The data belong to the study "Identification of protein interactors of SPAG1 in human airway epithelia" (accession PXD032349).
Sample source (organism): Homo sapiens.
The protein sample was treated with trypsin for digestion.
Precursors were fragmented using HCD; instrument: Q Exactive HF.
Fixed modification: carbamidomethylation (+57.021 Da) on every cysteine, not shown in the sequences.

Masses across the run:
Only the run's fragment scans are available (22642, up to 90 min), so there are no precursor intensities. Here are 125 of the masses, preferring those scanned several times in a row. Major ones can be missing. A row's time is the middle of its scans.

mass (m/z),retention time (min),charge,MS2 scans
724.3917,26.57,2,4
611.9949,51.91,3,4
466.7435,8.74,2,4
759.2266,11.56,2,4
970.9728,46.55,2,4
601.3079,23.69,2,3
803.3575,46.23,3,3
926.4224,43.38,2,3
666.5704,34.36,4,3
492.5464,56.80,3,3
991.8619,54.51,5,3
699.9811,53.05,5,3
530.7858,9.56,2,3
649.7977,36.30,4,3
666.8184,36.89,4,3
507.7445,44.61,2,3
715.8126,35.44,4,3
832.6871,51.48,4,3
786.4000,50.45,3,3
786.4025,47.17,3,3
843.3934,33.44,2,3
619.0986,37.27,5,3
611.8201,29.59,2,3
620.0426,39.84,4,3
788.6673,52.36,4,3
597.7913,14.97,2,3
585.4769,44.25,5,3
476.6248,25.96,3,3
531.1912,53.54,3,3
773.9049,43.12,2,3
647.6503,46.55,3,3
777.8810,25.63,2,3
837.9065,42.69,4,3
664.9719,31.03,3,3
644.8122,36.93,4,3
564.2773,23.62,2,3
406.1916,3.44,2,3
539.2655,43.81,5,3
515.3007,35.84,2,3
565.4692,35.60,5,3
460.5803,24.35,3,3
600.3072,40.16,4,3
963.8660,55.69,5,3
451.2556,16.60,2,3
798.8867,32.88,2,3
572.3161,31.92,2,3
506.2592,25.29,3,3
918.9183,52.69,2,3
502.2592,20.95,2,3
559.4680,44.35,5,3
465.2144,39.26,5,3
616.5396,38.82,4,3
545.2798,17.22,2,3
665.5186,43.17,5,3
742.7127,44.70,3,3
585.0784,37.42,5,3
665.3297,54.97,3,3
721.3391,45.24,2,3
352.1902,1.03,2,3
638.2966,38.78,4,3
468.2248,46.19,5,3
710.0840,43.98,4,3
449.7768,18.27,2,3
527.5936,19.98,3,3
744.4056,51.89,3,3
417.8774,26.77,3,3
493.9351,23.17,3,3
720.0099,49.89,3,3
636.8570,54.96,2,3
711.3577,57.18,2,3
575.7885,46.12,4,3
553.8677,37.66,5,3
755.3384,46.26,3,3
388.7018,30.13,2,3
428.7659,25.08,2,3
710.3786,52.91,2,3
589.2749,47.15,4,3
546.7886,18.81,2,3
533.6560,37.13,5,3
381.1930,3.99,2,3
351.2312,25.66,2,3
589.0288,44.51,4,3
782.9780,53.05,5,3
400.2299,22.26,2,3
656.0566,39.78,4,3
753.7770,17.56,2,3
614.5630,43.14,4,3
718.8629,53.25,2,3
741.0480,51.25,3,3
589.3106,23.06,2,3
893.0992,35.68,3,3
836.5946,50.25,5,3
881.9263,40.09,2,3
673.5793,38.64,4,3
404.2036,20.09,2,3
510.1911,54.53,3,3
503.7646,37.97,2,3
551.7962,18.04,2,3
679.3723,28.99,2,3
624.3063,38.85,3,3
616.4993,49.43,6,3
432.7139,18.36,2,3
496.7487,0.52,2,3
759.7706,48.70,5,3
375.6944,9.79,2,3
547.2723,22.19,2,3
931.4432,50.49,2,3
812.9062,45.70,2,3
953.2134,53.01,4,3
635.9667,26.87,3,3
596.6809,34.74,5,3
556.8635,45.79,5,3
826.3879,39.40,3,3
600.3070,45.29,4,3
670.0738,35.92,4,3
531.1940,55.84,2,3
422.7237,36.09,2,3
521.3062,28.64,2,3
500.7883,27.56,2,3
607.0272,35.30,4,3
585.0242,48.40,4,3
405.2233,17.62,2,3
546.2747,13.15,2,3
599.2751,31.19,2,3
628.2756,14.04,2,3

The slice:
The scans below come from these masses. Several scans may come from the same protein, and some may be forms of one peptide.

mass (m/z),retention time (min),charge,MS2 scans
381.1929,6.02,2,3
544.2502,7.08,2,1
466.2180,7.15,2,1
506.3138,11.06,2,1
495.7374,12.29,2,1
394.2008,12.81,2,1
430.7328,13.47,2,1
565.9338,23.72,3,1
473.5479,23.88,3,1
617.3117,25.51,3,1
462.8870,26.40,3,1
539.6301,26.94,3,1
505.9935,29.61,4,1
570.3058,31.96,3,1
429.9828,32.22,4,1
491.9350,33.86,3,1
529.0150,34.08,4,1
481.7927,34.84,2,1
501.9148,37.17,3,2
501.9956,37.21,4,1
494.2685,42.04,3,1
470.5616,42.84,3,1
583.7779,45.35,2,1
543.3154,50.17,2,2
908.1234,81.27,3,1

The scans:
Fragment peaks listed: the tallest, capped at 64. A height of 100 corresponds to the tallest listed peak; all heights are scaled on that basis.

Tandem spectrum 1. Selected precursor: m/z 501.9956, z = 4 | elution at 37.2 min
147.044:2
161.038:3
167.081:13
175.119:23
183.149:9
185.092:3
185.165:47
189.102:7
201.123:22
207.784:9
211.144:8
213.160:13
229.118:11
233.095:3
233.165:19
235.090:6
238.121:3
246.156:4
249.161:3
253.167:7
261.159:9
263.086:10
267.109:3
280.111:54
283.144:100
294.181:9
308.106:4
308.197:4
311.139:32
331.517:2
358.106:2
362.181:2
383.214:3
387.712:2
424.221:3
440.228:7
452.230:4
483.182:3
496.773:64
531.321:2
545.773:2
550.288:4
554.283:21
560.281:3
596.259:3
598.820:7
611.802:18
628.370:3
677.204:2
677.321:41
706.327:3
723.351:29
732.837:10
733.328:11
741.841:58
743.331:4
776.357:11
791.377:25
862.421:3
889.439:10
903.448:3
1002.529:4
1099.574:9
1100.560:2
Fragment matches:
mz,ion
175.119,y1 +R
246.156,y2 +A
383.214,y3 +H
723.351,y6 +PEN
362.181,y6++
440.228,y7++ +R
496.773,y8++ +L
331.517,y8+++
554.283,y9++ +D
611.802,y10++ +D
677.321,y11++ +M
741.841,y12++ +E
791.377,y13++ +V
311.139,b2 +YF
424.221,b3 +L
706.327,y6-NH3
862.421,y7-NH3
545.773,y9-NH3++
732.837,y12-H2O++
733.328,y12-NH3++
283.144,a2
185.165,internal LV-CO
201.123,internal VE-CO
213.160,internal LV
229.118,internal VE
233.165,internal FL-CO
261.159,internal FL
Assignment: YFLVEMDDLRPENHAR
Confidence in the match: very high
Other contenders: none
Looks chimeric with: CFPPLISEHEFK/3 at m/z 501.91, with y2 294.181, b2 308.106, y4 560.281, y6 776.357, y7 889.439, y8 1002.529, y9 1099.574

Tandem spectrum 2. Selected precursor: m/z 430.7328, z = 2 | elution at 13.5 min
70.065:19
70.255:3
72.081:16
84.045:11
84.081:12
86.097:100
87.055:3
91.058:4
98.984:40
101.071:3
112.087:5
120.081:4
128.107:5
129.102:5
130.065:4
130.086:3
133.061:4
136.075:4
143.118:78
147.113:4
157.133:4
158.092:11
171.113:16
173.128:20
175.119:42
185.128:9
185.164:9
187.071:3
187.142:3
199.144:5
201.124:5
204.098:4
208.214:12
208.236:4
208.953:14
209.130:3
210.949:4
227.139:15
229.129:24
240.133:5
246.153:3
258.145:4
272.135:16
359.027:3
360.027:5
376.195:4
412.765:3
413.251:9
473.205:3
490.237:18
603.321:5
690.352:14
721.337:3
Fragment matches:
mz,ion
175.119,y1 +R
376.195,y3 +SN
490.237,y4 +N
603.321,y5 +L
690.352,y6 +S
171.113,b2 +GL
258.145,b3 +S
158.092,y1-NH3
272.135,y2-NH3
473.205,y4-NH3
240.133,b3-H2O
143.118,a2
173.128,internal LS-CO
201.124,internal LS
86.097,immonium L/I
87.055,immonium N
112.087,immonium R-NH3
Assignment: GLSLNSNR
Confidence in the match: very high
Other contenders: none

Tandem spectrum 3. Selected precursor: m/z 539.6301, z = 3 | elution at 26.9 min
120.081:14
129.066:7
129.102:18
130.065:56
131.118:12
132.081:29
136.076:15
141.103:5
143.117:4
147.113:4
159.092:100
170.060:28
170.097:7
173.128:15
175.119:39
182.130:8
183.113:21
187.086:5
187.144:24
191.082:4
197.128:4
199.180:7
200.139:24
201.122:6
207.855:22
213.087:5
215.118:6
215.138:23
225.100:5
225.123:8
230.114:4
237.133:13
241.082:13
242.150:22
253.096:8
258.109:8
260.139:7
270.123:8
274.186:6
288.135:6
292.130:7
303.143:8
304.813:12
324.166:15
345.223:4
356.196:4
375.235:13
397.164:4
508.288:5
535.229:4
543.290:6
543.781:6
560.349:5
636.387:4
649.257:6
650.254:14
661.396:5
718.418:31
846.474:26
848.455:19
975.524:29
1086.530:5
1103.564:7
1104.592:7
Fragment matches: no ion series assigned
Assignment: no confident match

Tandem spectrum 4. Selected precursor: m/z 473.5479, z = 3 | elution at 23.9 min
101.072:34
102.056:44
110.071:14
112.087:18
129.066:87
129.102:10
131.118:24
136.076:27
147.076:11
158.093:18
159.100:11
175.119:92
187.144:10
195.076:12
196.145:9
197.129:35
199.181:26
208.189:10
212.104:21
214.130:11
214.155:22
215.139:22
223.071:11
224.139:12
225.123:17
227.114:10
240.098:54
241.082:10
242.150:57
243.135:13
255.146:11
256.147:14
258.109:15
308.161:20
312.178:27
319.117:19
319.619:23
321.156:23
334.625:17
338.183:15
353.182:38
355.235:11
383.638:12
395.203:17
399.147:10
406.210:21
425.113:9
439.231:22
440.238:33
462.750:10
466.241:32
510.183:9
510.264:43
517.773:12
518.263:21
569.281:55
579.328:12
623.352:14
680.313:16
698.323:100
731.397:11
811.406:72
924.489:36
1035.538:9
Fragment matches:
mz,ion
698.323,y5
811.406,y6 +L
406.210,y6++
241.082,b2 +[-17.0265]-QE
240.098,b4++ +HT
129.102,y1-H2O
147.076,y2-NH3++
680.313,y5-H2O
223.071,b2-H2O
101.072,immonium Q
102.056,immonium E
110.071,immonium H
136.076,immonium Y
Assignment: [-17.0265]-QEHTELMEQYK
Confidence in the match: low
Other contenders: [-17.0265]-QEHTELEMQYK [very low]
Two adjacent residues could be the other way round.

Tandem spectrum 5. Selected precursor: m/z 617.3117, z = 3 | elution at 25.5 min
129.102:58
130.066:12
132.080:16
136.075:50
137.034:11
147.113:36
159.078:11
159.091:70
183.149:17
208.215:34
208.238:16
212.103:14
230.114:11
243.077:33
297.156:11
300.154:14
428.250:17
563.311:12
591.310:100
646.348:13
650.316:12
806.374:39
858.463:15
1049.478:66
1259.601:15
Fragment matches:
mz,ion
147.113,y1 +K
646.348,y5
806.374,y6 +C
1049.478,y8 +GW
1259.601,y10 +PI
428.250,b4
591.310,b5 +Y
858.463,b8 +PIG
129.102,y1-H2O
297.156,b3-H2O
563.311,a5
300.154,internal ADL
136.075,immonium Y
159.091,immonium W
Assignment: KADLYPIGWCEQNKK
Confidence in the match: very high
Other contenders: none

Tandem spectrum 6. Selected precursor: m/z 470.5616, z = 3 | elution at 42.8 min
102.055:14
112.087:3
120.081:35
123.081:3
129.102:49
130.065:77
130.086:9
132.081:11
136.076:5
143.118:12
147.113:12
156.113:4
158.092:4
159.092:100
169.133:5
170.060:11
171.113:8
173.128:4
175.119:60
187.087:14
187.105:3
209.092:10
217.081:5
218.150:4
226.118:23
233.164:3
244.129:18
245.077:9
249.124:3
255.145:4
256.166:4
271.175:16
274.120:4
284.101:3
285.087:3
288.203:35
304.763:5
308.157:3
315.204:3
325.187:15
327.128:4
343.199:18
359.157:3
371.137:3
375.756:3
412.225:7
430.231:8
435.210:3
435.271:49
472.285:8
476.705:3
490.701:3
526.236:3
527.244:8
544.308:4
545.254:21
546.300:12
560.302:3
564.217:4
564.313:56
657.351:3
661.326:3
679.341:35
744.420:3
Fragment matches:
mz,ion
175.119,y1 +R
288.203,y2 +L
435.271,y3 +F
564.313,y4 +E
679.341,y5 +D
244.129,b2 +DK
343.199,b3 +V
430.231,b4 +S
545.254,b5 +D
158.092,y1-NH3
271.175,y2-NH3
546.300,y4-H2O
661.326,y5-H2O
226.118,b2-H2O
325.187,b3-H2O
527.244,b5-H2O
315.204,a3
217.081,internal DE-CO
245.077,internal DE
102.055,immonium E
112.087,immonium R-NH3
120.081,immonium F
159.092,immonium W
Assignment: DKVSDWDEFLR
Confidence in the match: very high
Other contenders: none

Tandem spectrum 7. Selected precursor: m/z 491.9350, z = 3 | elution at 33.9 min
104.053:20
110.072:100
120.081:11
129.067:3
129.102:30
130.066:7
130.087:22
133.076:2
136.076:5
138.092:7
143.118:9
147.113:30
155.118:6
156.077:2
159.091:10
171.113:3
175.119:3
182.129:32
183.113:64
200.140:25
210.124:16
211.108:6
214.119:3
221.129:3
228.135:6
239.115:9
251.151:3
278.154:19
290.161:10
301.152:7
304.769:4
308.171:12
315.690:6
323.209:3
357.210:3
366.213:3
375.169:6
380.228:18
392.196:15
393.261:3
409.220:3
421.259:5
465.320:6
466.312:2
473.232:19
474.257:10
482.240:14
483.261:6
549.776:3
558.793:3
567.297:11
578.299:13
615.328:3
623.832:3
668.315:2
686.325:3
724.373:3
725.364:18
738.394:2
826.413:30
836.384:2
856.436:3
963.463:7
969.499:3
Fragment matches:
mz,ion
147.113,y1 +K
278.154,y2 +M
392.196,y3 +N
578.299,y5 +SV
725.364,y6 +F
826.413,y7 +T
963.463,y8 +H
482.240,y8++
567.297,y10++ +GI
623.832,y11++ +I
228.135,b2 +QV
129.102,y1-H2O
130.087,y1-NH3
375.169,y3-NH3
473.232,y8-H2O++
615.328,y11-NH3++
210.124,b2-H2O
211.108,b2-NH3
323.209,b3-H2O
380.228,b4-H2O
315.690,b6-H2O++
366.213,b7-H2O++
483.261,b9-H2O++
200.140,a2
143.118,internal IG-CO
171.113,internal IG
214.119,internal VN
239.115,internal HT
251.151,internal IH
301.152,internal SVN
308.171,internal GIH
409.220,internal GIHT
421.259,internal IGIH
104.053,immonium M
110.072,immonium H
120.081,immonium F
Assignment: QVIGIHTFSVNMK
Confidence in the match: very high
Other contenders: none

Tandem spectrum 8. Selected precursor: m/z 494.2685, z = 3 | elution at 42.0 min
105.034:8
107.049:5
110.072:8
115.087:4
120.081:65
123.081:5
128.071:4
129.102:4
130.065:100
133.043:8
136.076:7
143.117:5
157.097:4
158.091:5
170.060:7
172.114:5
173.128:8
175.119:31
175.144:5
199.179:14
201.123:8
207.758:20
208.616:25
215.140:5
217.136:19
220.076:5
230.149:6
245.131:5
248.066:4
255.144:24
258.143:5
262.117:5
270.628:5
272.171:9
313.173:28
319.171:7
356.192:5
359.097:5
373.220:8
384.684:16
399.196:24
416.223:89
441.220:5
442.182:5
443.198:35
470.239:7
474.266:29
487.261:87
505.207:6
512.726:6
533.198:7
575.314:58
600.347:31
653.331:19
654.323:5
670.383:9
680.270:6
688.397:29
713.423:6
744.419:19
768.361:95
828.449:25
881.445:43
Fragment matches:
mz,ion
175.119,y1 +R
319.171,y3 +GS
416.223,y4 +P
208.616,y4++
487.261,y5 +A
600.347,y6 +I
713.423,y7 +L
828.449,y8 +D
443.198,b4
270.628,b5++ +P
653.331,b6 +L
768.361,b7 +D
384.684,b7++
881.445,b8 +L
441.220,b8++
158.091,y1-NH3
399.196,y4-NH3
470.239,y5-NH3
262.117,b5-NH3++
Assignment: N[+0.9840]GRNPLDLIAPGSR
Confidence in the match: moderate
Other contenders: NGRN[+0.9840]PLDLIAPGSR [very low]
Positional isomers that this scan does not fully resolve.

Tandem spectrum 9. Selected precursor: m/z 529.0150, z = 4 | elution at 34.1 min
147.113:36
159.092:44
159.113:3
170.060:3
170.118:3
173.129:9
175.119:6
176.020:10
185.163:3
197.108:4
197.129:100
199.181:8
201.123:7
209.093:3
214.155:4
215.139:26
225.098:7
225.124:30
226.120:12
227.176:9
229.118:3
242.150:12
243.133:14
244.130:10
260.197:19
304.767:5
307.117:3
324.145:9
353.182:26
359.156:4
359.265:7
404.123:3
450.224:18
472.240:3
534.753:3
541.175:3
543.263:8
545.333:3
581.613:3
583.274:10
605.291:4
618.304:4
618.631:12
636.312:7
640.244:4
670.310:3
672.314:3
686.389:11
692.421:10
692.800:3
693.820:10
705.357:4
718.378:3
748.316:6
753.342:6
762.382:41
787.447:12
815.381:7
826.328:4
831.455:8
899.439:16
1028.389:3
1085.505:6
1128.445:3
Fragment matches:
mz,ion
147.113,y1 +K
260.197,y2 +L
359.265,y3 +V
545.333,y5 +GE
705.357,y6 +C
353.182,y6++
762.382,y7 +G
899.439,y8 +H
450.224,y8++
1085.505,y9 +W
543.263,y9++
636.312,y11++ +SV
693.820,y12++ +D
815.381,y14++ +DK
581.613,y15+++ +L
243.133,b2 +EL
534.753,y9-NH3++
225.124,b2-H2O
215.139,a2
201.123,internal LD-CO
214.155,internal LQ-CO
229.118,internal LD
242.150,internal LQ
244.130,internal DK
324.145,internal WH
359.156,internal DKD
404.123,internal GCGE
472.240,internal LDKD
159.092,immonium W
Assignment: ELQLDKDSVWHGCGEVLK
Confidence in the match: very high
Other contenders: none

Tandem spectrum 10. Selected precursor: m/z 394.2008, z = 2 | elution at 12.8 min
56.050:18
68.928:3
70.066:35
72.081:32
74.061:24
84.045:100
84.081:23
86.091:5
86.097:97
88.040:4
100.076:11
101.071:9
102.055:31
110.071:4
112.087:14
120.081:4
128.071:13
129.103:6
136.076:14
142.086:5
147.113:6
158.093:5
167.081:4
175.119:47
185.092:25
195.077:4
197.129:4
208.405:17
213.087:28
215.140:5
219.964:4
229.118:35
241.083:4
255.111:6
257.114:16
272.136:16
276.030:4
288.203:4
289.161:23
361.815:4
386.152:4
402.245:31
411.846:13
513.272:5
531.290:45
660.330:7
Fragment matches:
mz,ion
175.119,y1 +R
402.245,y4 +AVG
531.290,y5 +E
660.330,y6 +E
128.071,b1 +[+26.0157]-T
257.114,b2 +E
386.152,b3 +E
158.093,y1-NH3
513.272,y5-H2O
100.076,a1
229.118,a2
72.081,immonium V
74.061,immonium T
84.045,immonium E-H2O
102.055,immonium E
112.087,immonium R-NH3
Assignment: [+26.0157]-TEEAVGR
Confidence in the match: moderate
Other contenders: none

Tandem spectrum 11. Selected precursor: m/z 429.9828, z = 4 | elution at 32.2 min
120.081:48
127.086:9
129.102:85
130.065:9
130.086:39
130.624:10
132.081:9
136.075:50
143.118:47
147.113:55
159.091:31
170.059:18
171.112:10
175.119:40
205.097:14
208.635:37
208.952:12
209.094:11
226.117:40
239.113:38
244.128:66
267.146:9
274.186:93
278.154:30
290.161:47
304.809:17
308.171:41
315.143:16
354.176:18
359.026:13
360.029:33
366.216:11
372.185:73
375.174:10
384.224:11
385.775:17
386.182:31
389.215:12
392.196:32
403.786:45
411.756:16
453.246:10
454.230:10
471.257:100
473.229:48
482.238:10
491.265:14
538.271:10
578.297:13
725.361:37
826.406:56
Against scan 7, this peptide measures about 243.12 Da heavier. The peaks in common include scan 7's y1, y2, y3, y5, y6, y7 and y8++. Shifted by that mass: scan 7's b2 to 471.257 (b4 here).
Fragment matches:
mz,ion
147.113,y1 +K
278.154,y2 +M
392.196,y3 +N
491.265,y4 +V
578.297,y5 +S
725.361,y6 +F
826.406,y7 +T
482.238,y8++ +H
244.128,b2 +DK
372.185,b3 +Q
471.257,b4 +V
129.102,y1-H2O
130.086,y1-NH3
375.174,y3-NH3
473.229,y8-H2O++
226.117,b2-H2O
354.176,b3-H2O
453.246,b4-H2O
454.230,b4-NH3
143.118,internal IG-CO
171.112,internal IG
239.113,internal HT
308.171,internal GIH
386.182,internal HTF
120.081,immonium F
Assignment: DKQVIGIHTFSVNMK
Confidence in the match: very high
Other contenders: none

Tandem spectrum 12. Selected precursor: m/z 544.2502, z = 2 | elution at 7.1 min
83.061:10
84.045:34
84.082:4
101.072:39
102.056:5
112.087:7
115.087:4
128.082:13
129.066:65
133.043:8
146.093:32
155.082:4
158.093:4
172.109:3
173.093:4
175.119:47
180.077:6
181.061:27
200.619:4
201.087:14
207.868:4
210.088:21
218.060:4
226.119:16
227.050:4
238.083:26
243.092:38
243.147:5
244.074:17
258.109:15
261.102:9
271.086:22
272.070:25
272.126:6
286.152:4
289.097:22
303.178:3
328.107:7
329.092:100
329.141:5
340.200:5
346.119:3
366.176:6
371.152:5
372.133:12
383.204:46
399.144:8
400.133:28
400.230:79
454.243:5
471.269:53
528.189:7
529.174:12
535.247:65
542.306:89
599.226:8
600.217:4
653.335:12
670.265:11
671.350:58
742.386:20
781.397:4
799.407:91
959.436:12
Fragment matches:
mz,ion
175.119,y1 +R
303.178,y2 +Q
400.230,y3 +P
471.269,y4 +A
542.306,y5 +A
671.350,y6 +E
742.386,y7 +A
799.407,y8 +G
959.436,y9 +C
289.097,b2 +QC
346.119,b3 +G
158.093,y1-NH3
286.152,y2-NH3
383.204,y3-NH3
454.243,y4-NH3
653.335,y6-H2O
781.397,y8-H2O
271.086,b2-H2O
272.070,b2-NH3
328.107,b3-H2O
329.092,b3-NH3
399.144,b4-H2O
400.133,b4-NH3
528.189,b5-H2O
529.174,b5-NH3
599.226,b6-H2O
670.265,b7-H2O
101.072,a1
261.102,a2
535.247,precursor-H2O++
129.066,internal GA
173.093,internal AE-CO
201.087,internal AE
218.060,internal CG
226.119,internal PQ
258.109,internal GAE
272.126,internal AEA
84.045,immonium E-H2O
102.056,immonium E
112.087,immonium R-NH3
133.043,immonium C(cam)
Assignment: QCGAEAAPQR
Confidence in the match: very high
Other contenders: none

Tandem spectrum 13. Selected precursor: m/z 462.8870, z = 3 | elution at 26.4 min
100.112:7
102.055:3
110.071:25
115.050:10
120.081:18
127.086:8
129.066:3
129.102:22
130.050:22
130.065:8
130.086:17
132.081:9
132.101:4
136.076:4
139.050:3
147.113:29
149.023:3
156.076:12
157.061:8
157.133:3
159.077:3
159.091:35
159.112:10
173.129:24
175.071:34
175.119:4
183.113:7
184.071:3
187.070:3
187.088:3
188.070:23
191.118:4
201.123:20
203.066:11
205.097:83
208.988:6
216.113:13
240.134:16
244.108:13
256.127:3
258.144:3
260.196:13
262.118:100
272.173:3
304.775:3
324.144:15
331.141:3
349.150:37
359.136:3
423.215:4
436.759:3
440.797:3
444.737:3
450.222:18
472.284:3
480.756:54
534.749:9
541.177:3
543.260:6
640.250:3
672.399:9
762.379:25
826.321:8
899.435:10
Against scan 9, the neutral mass is about 726.39 Da lighter. Recurring here: scan 9's y1, y2, y7, y8, y8++ and y9++.
Fragment matches:
mz,ion
147.113,y1 +K
260.196,y2 +L
762.379,y7
899.435,y8 +H
450.222,y8++
543.260,y9++ +W
203.066,b2 +DS
129.102,y1-H2O
130.086,y1-NH3
534.749,y9-NH3++
175.071,a2
423.215,internal VWH
102.055,immonium E
110.071,immonium H
159.091,immonium W
Assignment: DSVWHGCGEVLK
Confidence in the match: very high
Other contenders: none

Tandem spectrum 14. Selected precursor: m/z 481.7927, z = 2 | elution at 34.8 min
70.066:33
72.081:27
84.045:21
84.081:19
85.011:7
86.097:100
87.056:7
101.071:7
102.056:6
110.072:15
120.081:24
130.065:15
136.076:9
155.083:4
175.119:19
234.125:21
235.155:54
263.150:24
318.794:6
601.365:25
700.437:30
Fragment matches: no ion series assigned
Assignment: no confident match

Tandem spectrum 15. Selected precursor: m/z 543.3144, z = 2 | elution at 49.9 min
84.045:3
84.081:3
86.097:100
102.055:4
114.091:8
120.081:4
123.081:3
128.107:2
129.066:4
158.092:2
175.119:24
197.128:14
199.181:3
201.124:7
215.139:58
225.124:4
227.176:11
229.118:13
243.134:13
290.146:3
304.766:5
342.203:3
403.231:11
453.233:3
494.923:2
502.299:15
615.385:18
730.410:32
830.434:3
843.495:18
Fragment matches:
mz,ion
175.119,y1 +R
290.146,y2 +D
403.231,y3 +L
502.299,y4 +V
615.385,y5 +L
730.410,y6 +D
843.495,y7 +I
243.134,b2 +EI
158.092,y1-NH3
225.124,b2-H2O
453.233,b4-H2O
102.055,a1
215.139,a2
199.181,internal II-CO
201.124,internal ID-CO
227.176,internal II
229.118,internal ID
342.203,internal IID
84.045,immonium E-H2O
86.097,immonium L/I
Assignment: EIIDLVLDR
Confidence in the match: very high
Other contenders: none

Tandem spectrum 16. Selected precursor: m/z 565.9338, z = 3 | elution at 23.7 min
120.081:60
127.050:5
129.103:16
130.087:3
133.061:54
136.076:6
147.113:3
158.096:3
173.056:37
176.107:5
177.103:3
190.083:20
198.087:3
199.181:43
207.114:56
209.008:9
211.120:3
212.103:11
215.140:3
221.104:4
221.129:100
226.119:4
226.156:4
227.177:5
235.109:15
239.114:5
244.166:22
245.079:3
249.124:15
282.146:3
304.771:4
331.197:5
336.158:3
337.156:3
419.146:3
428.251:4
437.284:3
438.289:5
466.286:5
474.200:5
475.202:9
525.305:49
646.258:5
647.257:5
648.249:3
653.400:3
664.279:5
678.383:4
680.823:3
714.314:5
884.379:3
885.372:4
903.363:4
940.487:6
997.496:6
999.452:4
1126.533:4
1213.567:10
Fragment matches:
mz,ion
147.113,y1 +K
244.166,y2 +P
331.197,y3 +S
428.251,y4 +P
525.305,y5 +P
653.400,y6 +K
1126.533,y10
1213.567,y11 +S
680.823,y12++ +F
249.124,b2 +TF
336.158,b3 +S
129.103,y1-H2O
130.087,y1-NH3
226.156,y2-H2O
221.129,a2
207.114,internal FS-CO
235.109,internal FS
245.079,internal DE
282.146,internal PPS
120.081,immonium F
Assignment: TFSFSDDENKPPSPK
Confidence in the match: very high
Other contenders: none

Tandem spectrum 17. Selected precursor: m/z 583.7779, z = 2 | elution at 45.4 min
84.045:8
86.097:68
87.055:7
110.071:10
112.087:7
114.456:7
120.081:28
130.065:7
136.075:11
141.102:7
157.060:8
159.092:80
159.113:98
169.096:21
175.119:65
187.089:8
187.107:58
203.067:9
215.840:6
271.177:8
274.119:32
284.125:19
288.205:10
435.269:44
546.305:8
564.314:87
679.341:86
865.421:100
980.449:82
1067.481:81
Relative to scan 6, the neutral mass is about 243.12 Da lighter. Shared peaks include scan 6's y1, y2, y3, y4 and y5. Shifted by that mass: scan 6's b4 to 187.107 (b2 here).
Fragment matches:
mz,ion
175.119,y1 +R
288.205,y2 +L
435.269,y3 +F
564.314,y4 +E
679.341,y5 +D
865.421,y6 +W
980.449,y7 +D
1067.481,y8 +S
187.107,b2 +VS
271.177,y2-NH3
546.305,y4-H2O
169.096,b2-H2O
284.125,b3-H2O
159.113,a2
203.067,internal SD
84.045,immonium E-H2O
86.097,immonium L/I
112.087,immonium R-NH3
120.081,immonium F
159.092,immonium W
Assignment: VSDWDEFLR
Confidence in the match: very high
Other contenders: none

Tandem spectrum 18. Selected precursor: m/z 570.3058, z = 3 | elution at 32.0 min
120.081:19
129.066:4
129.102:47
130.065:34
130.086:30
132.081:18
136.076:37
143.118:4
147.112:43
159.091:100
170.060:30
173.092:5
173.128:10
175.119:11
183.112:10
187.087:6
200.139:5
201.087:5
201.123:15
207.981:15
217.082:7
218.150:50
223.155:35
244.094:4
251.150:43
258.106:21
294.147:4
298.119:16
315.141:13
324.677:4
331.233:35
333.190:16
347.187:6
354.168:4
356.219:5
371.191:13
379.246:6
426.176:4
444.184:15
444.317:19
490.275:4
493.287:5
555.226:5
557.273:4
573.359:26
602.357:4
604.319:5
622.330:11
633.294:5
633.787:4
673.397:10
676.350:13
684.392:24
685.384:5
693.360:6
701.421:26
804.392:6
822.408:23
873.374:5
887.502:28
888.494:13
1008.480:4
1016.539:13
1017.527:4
Fragment matches:
mz,ion
147.112,y1 +K
218.150,y2 +A
331.233,y3 +L
444.317,y4 +I
573.359,y5 +E
701.421,y6 +Q
887.502,y7 +W
1016.539,y8 +E
251.150,b2 +HL
379.246,b3 +K
493.287,b4 +N
622.330,b5 +E
693.360,b6 +A
347.187,b6++
822.408,b7 +E
1008.480,b8 +W
633.294,b10++ +QE
129.102,y1-H2O
130.086,y1-NH3
200.139,y2-H2O
201.123,y2-NH3
684.392,y6-NH3
604.319,b5-H2O
804.392,b7-H2O
223.155,a2
173.092,internal EA-CO
201.087,internal EA
244.094,internal NE
258.106,internal QE
356.219,internal EIL
371.191,internal QEI
426.176,internal EWQ-H2O
444.184,internal EWQ
557.273,internal WQEI
159.091,immonium W
Assignment: HLKNEAEWQEILAK
Confidence in the match: very high
Other contenders: none

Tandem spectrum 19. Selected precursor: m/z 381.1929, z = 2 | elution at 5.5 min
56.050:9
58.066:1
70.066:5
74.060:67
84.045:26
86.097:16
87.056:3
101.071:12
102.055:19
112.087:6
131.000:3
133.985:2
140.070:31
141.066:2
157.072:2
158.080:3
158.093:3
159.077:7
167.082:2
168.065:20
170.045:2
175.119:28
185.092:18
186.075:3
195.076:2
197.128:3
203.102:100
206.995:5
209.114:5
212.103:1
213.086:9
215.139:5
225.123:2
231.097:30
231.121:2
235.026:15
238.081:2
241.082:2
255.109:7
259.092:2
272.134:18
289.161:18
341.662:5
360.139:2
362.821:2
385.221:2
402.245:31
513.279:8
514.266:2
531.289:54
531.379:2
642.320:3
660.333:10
Fragment matches:
mz,ion
175.119,y1 +R
402.245,y4 +AVG
531.289,y5 +E
660.333,y6 +E
231.097,b2 +TE
360.139,b3 +E
158.093,y1-NH3
385.221,y4-NH3
513.279,y5-H2O
514.266,y5-NH3
642.320,y6-H2O
213.086,b2-H2O
74.060,a1
203.102,a2
241.082,internal EE-H2O
259.092,internal EE
84.045,immonium E-H2O
102.055,immonium E
112.087,immonium R-NH3
Assignment: TEEAVGR
Confidence in the match: high
Other contenders: none

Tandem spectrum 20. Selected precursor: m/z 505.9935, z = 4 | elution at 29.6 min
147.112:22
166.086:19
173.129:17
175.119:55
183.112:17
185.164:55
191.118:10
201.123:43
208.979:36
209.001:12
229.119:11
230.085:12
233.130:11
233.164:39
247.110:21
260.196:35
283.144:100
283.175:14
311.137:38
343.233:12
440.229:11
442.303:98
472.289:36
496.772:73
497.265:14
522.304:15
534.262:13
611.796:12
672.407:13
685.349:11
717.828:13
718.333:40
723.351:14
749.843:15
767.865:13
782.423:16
Relative to scan 1, this peptide measures about 15.99 Da heavier. Shared peaks include that scan's b2, y1, y6, y7++, y8++ and y10++. Moved by the same mass, divided by the ion's charge: scan 1's y12++ to 749.843.
Fragment matches:
mz,ion
175.119,y1 +R
497.265,y4 +NHA
723.351,y6 +PE
440.229,y7++ +R
496.772,y8++ +L
611.796,y10++ +DD
749.843,y12++ +EM[+15.9949]
311.137,b2 +YF
283.144,a2
Assignment: YFLVEM[+15.9949]DDLRPENHAR
Confidence in the match: very high
Other contenders: none

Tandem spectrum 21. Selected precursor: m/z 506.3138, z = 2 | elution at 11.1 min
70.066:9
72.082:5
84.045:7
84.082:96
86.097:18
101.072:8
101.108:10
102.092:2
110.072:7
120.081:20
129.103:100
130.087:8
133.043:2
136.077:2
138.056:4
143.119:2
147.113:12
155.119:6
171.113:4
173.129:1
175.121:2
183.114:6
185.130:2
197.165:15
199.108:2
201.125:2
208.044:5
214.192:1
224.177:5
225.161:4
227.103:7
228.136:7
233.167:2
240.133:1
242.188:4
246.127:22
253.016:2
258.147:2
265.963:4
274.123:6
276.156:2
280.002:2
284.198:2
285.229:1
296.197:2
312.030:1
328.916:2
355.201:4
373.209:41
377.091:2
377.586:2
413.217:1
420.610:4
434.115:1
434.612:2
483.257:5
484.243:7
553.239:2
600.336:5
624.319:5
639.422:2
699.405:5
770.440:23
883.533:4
Fragment matches:
mz,ion
147.113,y1 +K
276.156,y2 +E
373.209,y3 +P
600.336,y5 +VQ
699.405,y6 +V
770.440,y7 +A
883.533,y8 +I
242.188,b2 +KI
639.422,b6
129.103,y1-H2O
130.087,y1-NH3
258.147,y2-H2O
355.201,y3-H2O
483.257,y4-H2O
484.243,y4-NH3
224.177,b2-H2O
225.161,b2-NH3
296.197,b3-NH3
101.108,a1
214.192,a2
285.229,a3
284.198,internal IAV
70.066,immonium P
72.082,immonium V
84.045,immonium E-H2O
84.082,immonium K-NH3
86.097,immonium L/I
101.072,immonium Q
Assignment: KIAVVQPEK
Confidence in the match: very high
Other contenders: none

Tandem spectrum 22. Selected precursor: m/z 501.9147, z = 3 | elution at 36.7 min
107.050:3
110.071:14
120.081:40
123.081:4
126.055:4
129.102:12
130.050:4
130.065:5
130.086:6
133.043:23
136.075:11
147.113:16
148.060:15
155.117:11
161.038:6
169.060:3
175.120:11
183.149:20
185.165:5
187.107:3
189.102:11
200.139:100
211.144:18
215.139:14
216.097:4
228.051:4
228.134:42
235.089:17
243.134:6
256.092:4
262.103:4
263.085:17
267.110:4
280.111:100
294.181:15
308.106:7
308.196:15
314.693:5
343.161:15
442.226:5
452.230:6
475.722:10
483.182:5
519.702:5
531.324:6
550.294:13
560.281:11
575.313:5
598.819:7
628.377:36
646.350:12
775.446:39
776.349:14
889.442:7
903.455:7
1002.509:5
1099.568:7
Fragment matches:
mz,ion
147.113,y1 +K
294.181,y2 +F
560.281,y4 +HE
776.349,y6 +SE
889.442,y7 +I
1099.568,y9 +PL
550.294,y9++
598.819,y10++ +P
308.106,b2 +CF
129.102,y1-H2O
130.086,y1-NH3
133.043,a1
280.111,a2
308.196,internal PPL
483.182,internal SEHE
110.071,immonium H
120.081,immonium F
Assignment: CFPPLISEHEFK
Confidence in the match: very high
Other contenders: none

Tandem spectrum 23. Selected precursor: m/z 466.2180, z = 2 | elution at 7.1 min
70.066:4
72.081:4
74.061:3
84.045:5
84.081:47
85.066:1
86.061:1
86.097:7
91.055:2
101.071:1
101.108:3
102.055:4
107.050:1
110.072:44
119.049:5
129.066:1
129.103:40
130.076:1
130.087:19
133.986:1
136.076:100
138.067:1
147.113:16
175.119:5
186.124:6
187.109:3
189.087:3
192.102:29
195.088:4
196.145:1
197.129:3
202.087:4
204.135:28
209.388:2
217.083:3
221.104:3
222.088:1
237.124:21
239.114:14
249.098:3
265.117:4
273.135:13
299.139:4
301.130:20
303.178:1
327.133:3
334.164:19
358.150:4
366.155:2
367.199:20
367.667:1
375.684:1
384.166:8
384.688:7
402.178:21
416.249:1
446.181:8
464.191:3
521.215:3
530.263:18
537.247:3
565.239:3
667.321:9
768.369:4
Fragment matches:
mz,ion
147.113,y1 +K
204.135,y2 +G
367.199,y3 +Y
530.263,y4 +Y
667.321,y5 +H
334.164,y5++
768.369,y6 +T
384.688,y6++
265.117,b2 +YT
402.178,b3 +H
565.239,b4 +Y
129.103,y1-H2O
130.087,y1-NH3
186.124,y2-H2O
187.109,y2-NH3
375.684,y6-H2O++
384.166,b3-H2O
237.124,a2
537.247,a4
221.104,internal TH-H2O
239.114,internal TH
273.135,internal HY-CO
299.139,internal YY-CO
301.130,internal HY
327.133,internal YY
464.191,internal HYY
521.215,internal HYYG
74.061,immonium T
84.081,immonium K-NH3
101.108,immonium K
110.072,immonium H
136.076,immonium Y
Assignment: YTHYYGK
Confidence in the match: very high
Other contenders: none

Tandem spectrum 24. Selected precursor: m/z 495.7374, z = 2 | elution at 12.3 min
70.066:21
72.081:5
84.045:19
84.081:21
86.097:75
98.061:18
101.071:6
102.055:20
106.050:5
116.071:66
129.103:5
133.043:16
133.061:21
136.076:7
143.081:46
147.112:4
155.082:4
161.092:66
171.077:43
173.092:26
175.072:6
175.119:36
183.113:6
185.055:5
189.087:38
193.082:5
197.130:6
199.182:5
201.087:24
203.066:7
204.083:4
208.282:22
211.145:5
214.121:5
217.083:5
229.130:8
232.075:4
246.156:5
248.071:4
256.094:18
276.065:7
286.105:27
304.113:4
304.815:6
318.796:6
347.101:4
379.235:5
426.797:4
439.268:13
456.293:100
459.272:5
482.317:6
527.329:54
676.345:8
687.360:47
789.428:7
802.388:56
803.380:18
Fragment matches:
mz,ion
175.119,y1 +R
246.156,y2 +A
456.293,y4 +PL
527.329,y5 +A
687.360,y6 +C
802.388,y7 +D
189.087,b2 +ST
304.113,b3 +D
229.130,y2-NH3
439.268,y4-NH3
171.077,b2-H2O
286.105,b3-H2O
161.092,a2
211.145,internal PL
217.083,internal TD
232.075,internal CA
248.071,internal DC-CO
276.065,internal DC
347.101,internal DCA
70.066,immonium P
86.097,immonium L/I
133.043,immonium C(cam)
Assignment: STDCAPLAR
Confidence in the match: very high
Other contenders: none

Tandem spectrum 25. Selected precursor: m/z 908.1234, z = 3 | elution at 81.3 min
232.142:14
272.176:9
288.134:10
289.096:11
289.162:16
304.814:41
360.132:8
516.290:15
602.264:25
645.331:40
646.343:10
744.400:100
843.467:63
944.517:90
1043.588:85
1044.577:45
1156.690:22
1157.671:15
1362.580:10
Fragment matches:
mz,ion
232.142,y2 +GR
289.162,y3 +G
516.290,y5 +NI
645.331,y6 +E
744.400,y7 +V
843.467,y8 +V
944.517,y9 +T
1043.588,y10 +V
602.264,b5
288.134,internal TW
289.096,internal CQ
360.132,internal CQA
Assignment: LECQAFQDSLSTWIVTVVENIGGR
Confidence in the match: high
Other contenders: none

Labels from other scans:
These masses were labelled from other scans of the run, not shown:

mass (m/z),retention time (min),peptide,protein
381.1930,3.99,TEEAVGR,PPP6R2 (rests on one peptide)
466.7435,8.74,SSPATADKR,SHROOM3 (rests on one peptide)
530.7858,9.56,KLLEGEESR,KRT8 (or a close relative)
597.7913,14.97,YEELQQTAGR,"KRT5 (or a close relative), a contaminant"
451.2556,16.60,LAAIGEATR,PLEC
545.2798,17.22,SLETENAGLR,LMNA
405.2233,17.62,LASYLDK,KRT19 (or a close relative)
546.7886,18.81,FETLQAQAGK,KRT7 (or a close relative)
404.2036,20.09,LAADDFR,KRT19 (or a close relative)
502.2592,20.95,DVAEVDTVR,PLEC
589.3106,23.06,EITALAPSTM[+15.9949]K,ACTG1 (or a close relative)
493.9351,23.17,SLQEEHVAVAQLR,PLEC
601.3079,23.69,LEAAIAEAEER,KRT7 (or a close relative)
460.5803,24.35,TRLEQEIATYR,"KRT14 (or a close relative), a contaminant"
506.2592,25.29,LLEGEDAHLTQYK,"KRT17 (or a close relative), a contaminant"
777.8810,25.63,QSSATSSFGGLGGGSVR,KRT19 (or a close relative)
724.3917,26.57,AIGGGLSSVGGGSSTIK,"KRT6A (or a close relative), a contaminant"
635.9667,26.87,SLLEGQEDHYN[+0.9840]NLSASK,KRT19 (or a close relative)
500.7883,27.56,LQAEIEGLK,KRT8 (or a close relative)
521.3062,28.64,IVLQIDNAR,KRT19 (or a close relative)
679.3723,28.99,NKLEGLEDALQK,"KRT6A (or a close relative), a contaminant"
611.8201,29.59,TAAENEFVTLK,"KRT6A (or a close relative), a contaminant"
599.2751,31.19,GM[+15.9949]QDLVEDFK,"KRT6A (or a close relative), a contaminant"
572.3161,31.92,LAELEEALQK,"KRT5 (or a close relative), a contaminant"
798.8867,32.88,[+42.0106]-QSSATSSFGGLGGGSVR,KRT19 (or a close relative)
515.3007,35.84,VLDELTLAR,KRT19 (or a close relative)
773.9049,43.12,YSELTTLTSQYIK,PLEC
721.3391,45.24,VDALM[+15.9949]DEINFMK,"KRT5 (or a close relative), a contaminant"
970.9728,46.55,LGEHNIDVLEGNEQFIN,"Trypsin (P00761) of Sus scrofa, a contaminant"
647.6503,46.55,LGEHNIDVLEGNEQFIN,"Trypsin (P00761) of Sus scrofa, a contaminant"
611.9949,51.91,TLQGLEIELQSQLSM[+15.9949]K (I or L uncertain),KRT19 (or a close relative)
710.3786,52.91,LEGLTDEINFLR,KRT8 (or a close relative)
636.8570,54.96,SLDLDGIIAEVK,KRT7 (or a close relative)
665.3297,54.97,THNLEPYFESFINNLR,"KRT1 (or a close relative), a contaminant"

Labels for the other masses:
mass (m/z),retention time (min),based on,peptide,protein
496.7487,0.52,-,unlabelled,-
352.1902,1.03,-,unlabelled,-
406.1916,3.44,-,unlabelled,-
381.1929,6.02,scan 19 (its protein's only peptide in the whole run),TEEAVGR,PPP6R2 (rests on one peptide)
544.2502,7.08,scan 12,QCGAEAAPQR,SFMBT1
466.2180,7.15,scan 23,YTHYYGK,SFMBT1
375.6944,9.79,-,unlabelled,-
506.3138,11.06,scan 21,KIAVVQPEK,SFMBT1 (or a close relative)
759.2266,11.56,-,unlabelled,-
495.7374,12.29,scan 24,STDCAPLAR,SFMBT1
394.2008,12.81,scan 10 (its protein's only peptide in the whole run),[+26.0157]-TEEAVGR (uncertain),"PPP6R2, if the peptide is right (rests on one peptide)"
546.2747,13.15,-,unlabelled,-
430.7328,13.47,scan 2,GLSLNSNR,TLR5
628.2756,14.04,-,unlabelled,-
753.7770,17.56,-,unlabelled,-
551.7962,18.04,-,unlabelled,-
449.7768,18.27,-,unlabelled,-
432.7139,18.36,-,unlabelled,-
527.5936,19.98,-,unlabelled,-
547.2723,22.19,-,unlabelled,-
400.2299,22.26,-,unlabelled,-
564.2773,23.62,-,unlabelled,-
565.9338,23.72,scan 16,TFSFSDDENKPPSPK,SFMBT1
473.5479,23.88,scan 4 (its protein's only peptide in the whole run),[-17.0265]-QEHTELMEQYK (uncertain),"CALCOCO1, if the peptide is right (rests on one peptide)"
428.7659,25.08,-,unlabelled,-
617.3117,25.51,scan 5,KADLYPIGWCEQNKK,SFMBT1
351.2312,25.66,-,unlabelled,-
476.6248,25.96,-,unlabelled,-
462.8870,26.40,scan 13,DSVWHGCGEVLK,SFMBT1
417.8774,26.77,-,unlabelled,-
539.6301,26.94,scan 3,unlabelled,-
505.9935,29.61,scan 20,YFLVEM[+15.9949]DDLRPENHAR,SFMBT1
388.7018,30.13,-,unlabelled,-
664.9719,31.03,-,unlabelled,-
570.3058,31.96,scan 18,HLKNEAEWQEILAK,SFMBT1
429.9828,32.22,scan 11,DKQVIGIHTFSVNMK,SFMBT1
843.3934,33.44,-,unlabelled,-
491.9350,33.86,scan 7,QVIGIHTFSVNMK,SFMBT1
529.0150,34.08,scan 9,ELQLDKDSVWHGCGEVLK,SFMBT1
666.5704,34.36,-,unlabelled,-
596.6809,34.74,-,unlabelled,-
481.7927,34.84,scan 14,unlabelled,-
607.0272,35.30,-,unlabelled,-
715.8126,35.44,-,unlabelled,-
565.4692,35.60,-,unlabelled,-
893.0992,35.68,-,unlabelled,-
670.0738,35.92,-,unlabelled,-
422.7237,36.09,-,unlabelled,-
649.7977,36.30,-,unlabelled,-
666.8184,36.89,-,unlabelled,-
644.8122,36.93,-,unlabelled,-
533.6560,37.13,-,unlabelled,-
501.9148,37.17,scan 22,CFPPLISEHEFK,SFMBT1
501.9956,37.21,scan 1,YFLVEMDDLRPENHAR,SFMBT1
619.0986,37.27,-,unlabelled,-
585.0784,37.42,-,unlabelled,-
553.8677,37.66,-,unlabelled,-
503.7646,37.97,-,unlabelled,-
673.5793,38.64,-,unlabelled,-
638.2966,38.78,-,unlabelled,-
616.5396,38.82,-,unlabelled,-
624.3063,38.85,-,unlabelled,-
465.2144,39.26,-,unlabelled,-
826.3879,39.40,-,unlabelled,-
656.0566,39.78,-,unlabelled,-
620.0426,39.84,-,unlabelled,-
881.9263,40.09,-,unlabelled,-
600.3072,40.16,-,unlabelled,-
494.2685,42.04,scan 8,N[+0.9840]GRNPLDLIAPGSR (site uncertain),SFMBT1
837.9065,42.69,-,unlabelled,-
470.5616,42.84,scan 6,DKVSDWDEFLR,SFMBT1
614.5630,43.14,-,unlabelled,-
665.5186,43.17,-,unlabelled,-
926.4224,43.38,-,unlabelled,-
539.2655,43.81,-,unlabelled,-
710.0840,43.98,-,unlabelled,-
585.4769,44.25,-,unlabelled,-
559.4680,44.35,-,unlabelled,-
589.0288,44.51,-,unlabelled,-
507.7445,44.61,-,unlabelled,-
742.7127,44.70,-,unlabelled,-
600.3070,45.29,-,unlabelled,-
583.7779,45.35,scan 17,VSDWDEFLR,SFMBT1
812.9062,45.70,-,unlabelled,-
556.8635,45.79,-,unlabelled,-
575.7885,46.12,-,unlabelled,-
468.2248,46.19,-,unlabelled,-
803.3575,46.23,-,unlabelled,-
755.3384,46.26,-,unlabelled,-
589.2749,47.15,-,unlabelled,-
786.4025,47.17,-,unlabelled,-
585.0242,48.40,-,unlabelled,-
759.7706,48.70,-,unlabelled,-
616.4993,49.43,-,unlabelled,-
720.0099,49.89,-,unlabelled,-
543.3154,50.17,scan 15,EIIDLVLDR,TUBA1A (or a close relative)
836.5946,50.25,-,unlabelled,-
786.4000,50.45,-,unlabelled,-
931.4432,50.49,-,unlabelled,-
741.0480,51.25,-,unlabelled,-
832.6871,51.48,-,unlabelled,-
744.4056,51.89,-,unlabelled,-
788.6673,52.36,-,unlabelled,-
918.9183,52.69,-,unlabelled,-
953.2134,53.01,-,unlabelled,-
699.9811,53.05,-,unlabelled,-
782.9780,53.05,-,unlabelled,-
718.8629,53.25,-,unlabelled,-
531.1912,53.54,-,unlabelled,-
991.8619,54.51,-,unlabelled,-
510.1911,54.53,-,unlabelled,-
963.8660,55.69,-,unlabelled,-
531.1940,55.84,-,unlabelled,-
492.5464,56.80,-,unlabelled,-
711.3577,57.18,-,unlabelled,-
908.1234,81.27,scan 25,LECQAFQDSLSTWIVTVVENIGGR,SFMBT1

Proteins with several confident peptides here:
- Scans 1, 5, 6, 7, 8, 9, 11, 12, 13, 16, 17, 18, 20, 21, 22, 23, 24 and 25: 17 peptides of Scm-like with four MBT domains protein 1 (SFMBT1, Q9UHJ3). These scans cover residues 101-115, 125-135, 154-191, 237-250, 266-280, 305-320, 364-385, 463-471, 558-575, 635-641, 763-777 and 807-815 of its 866 residues. 1 of the peptides could also come from a close relative.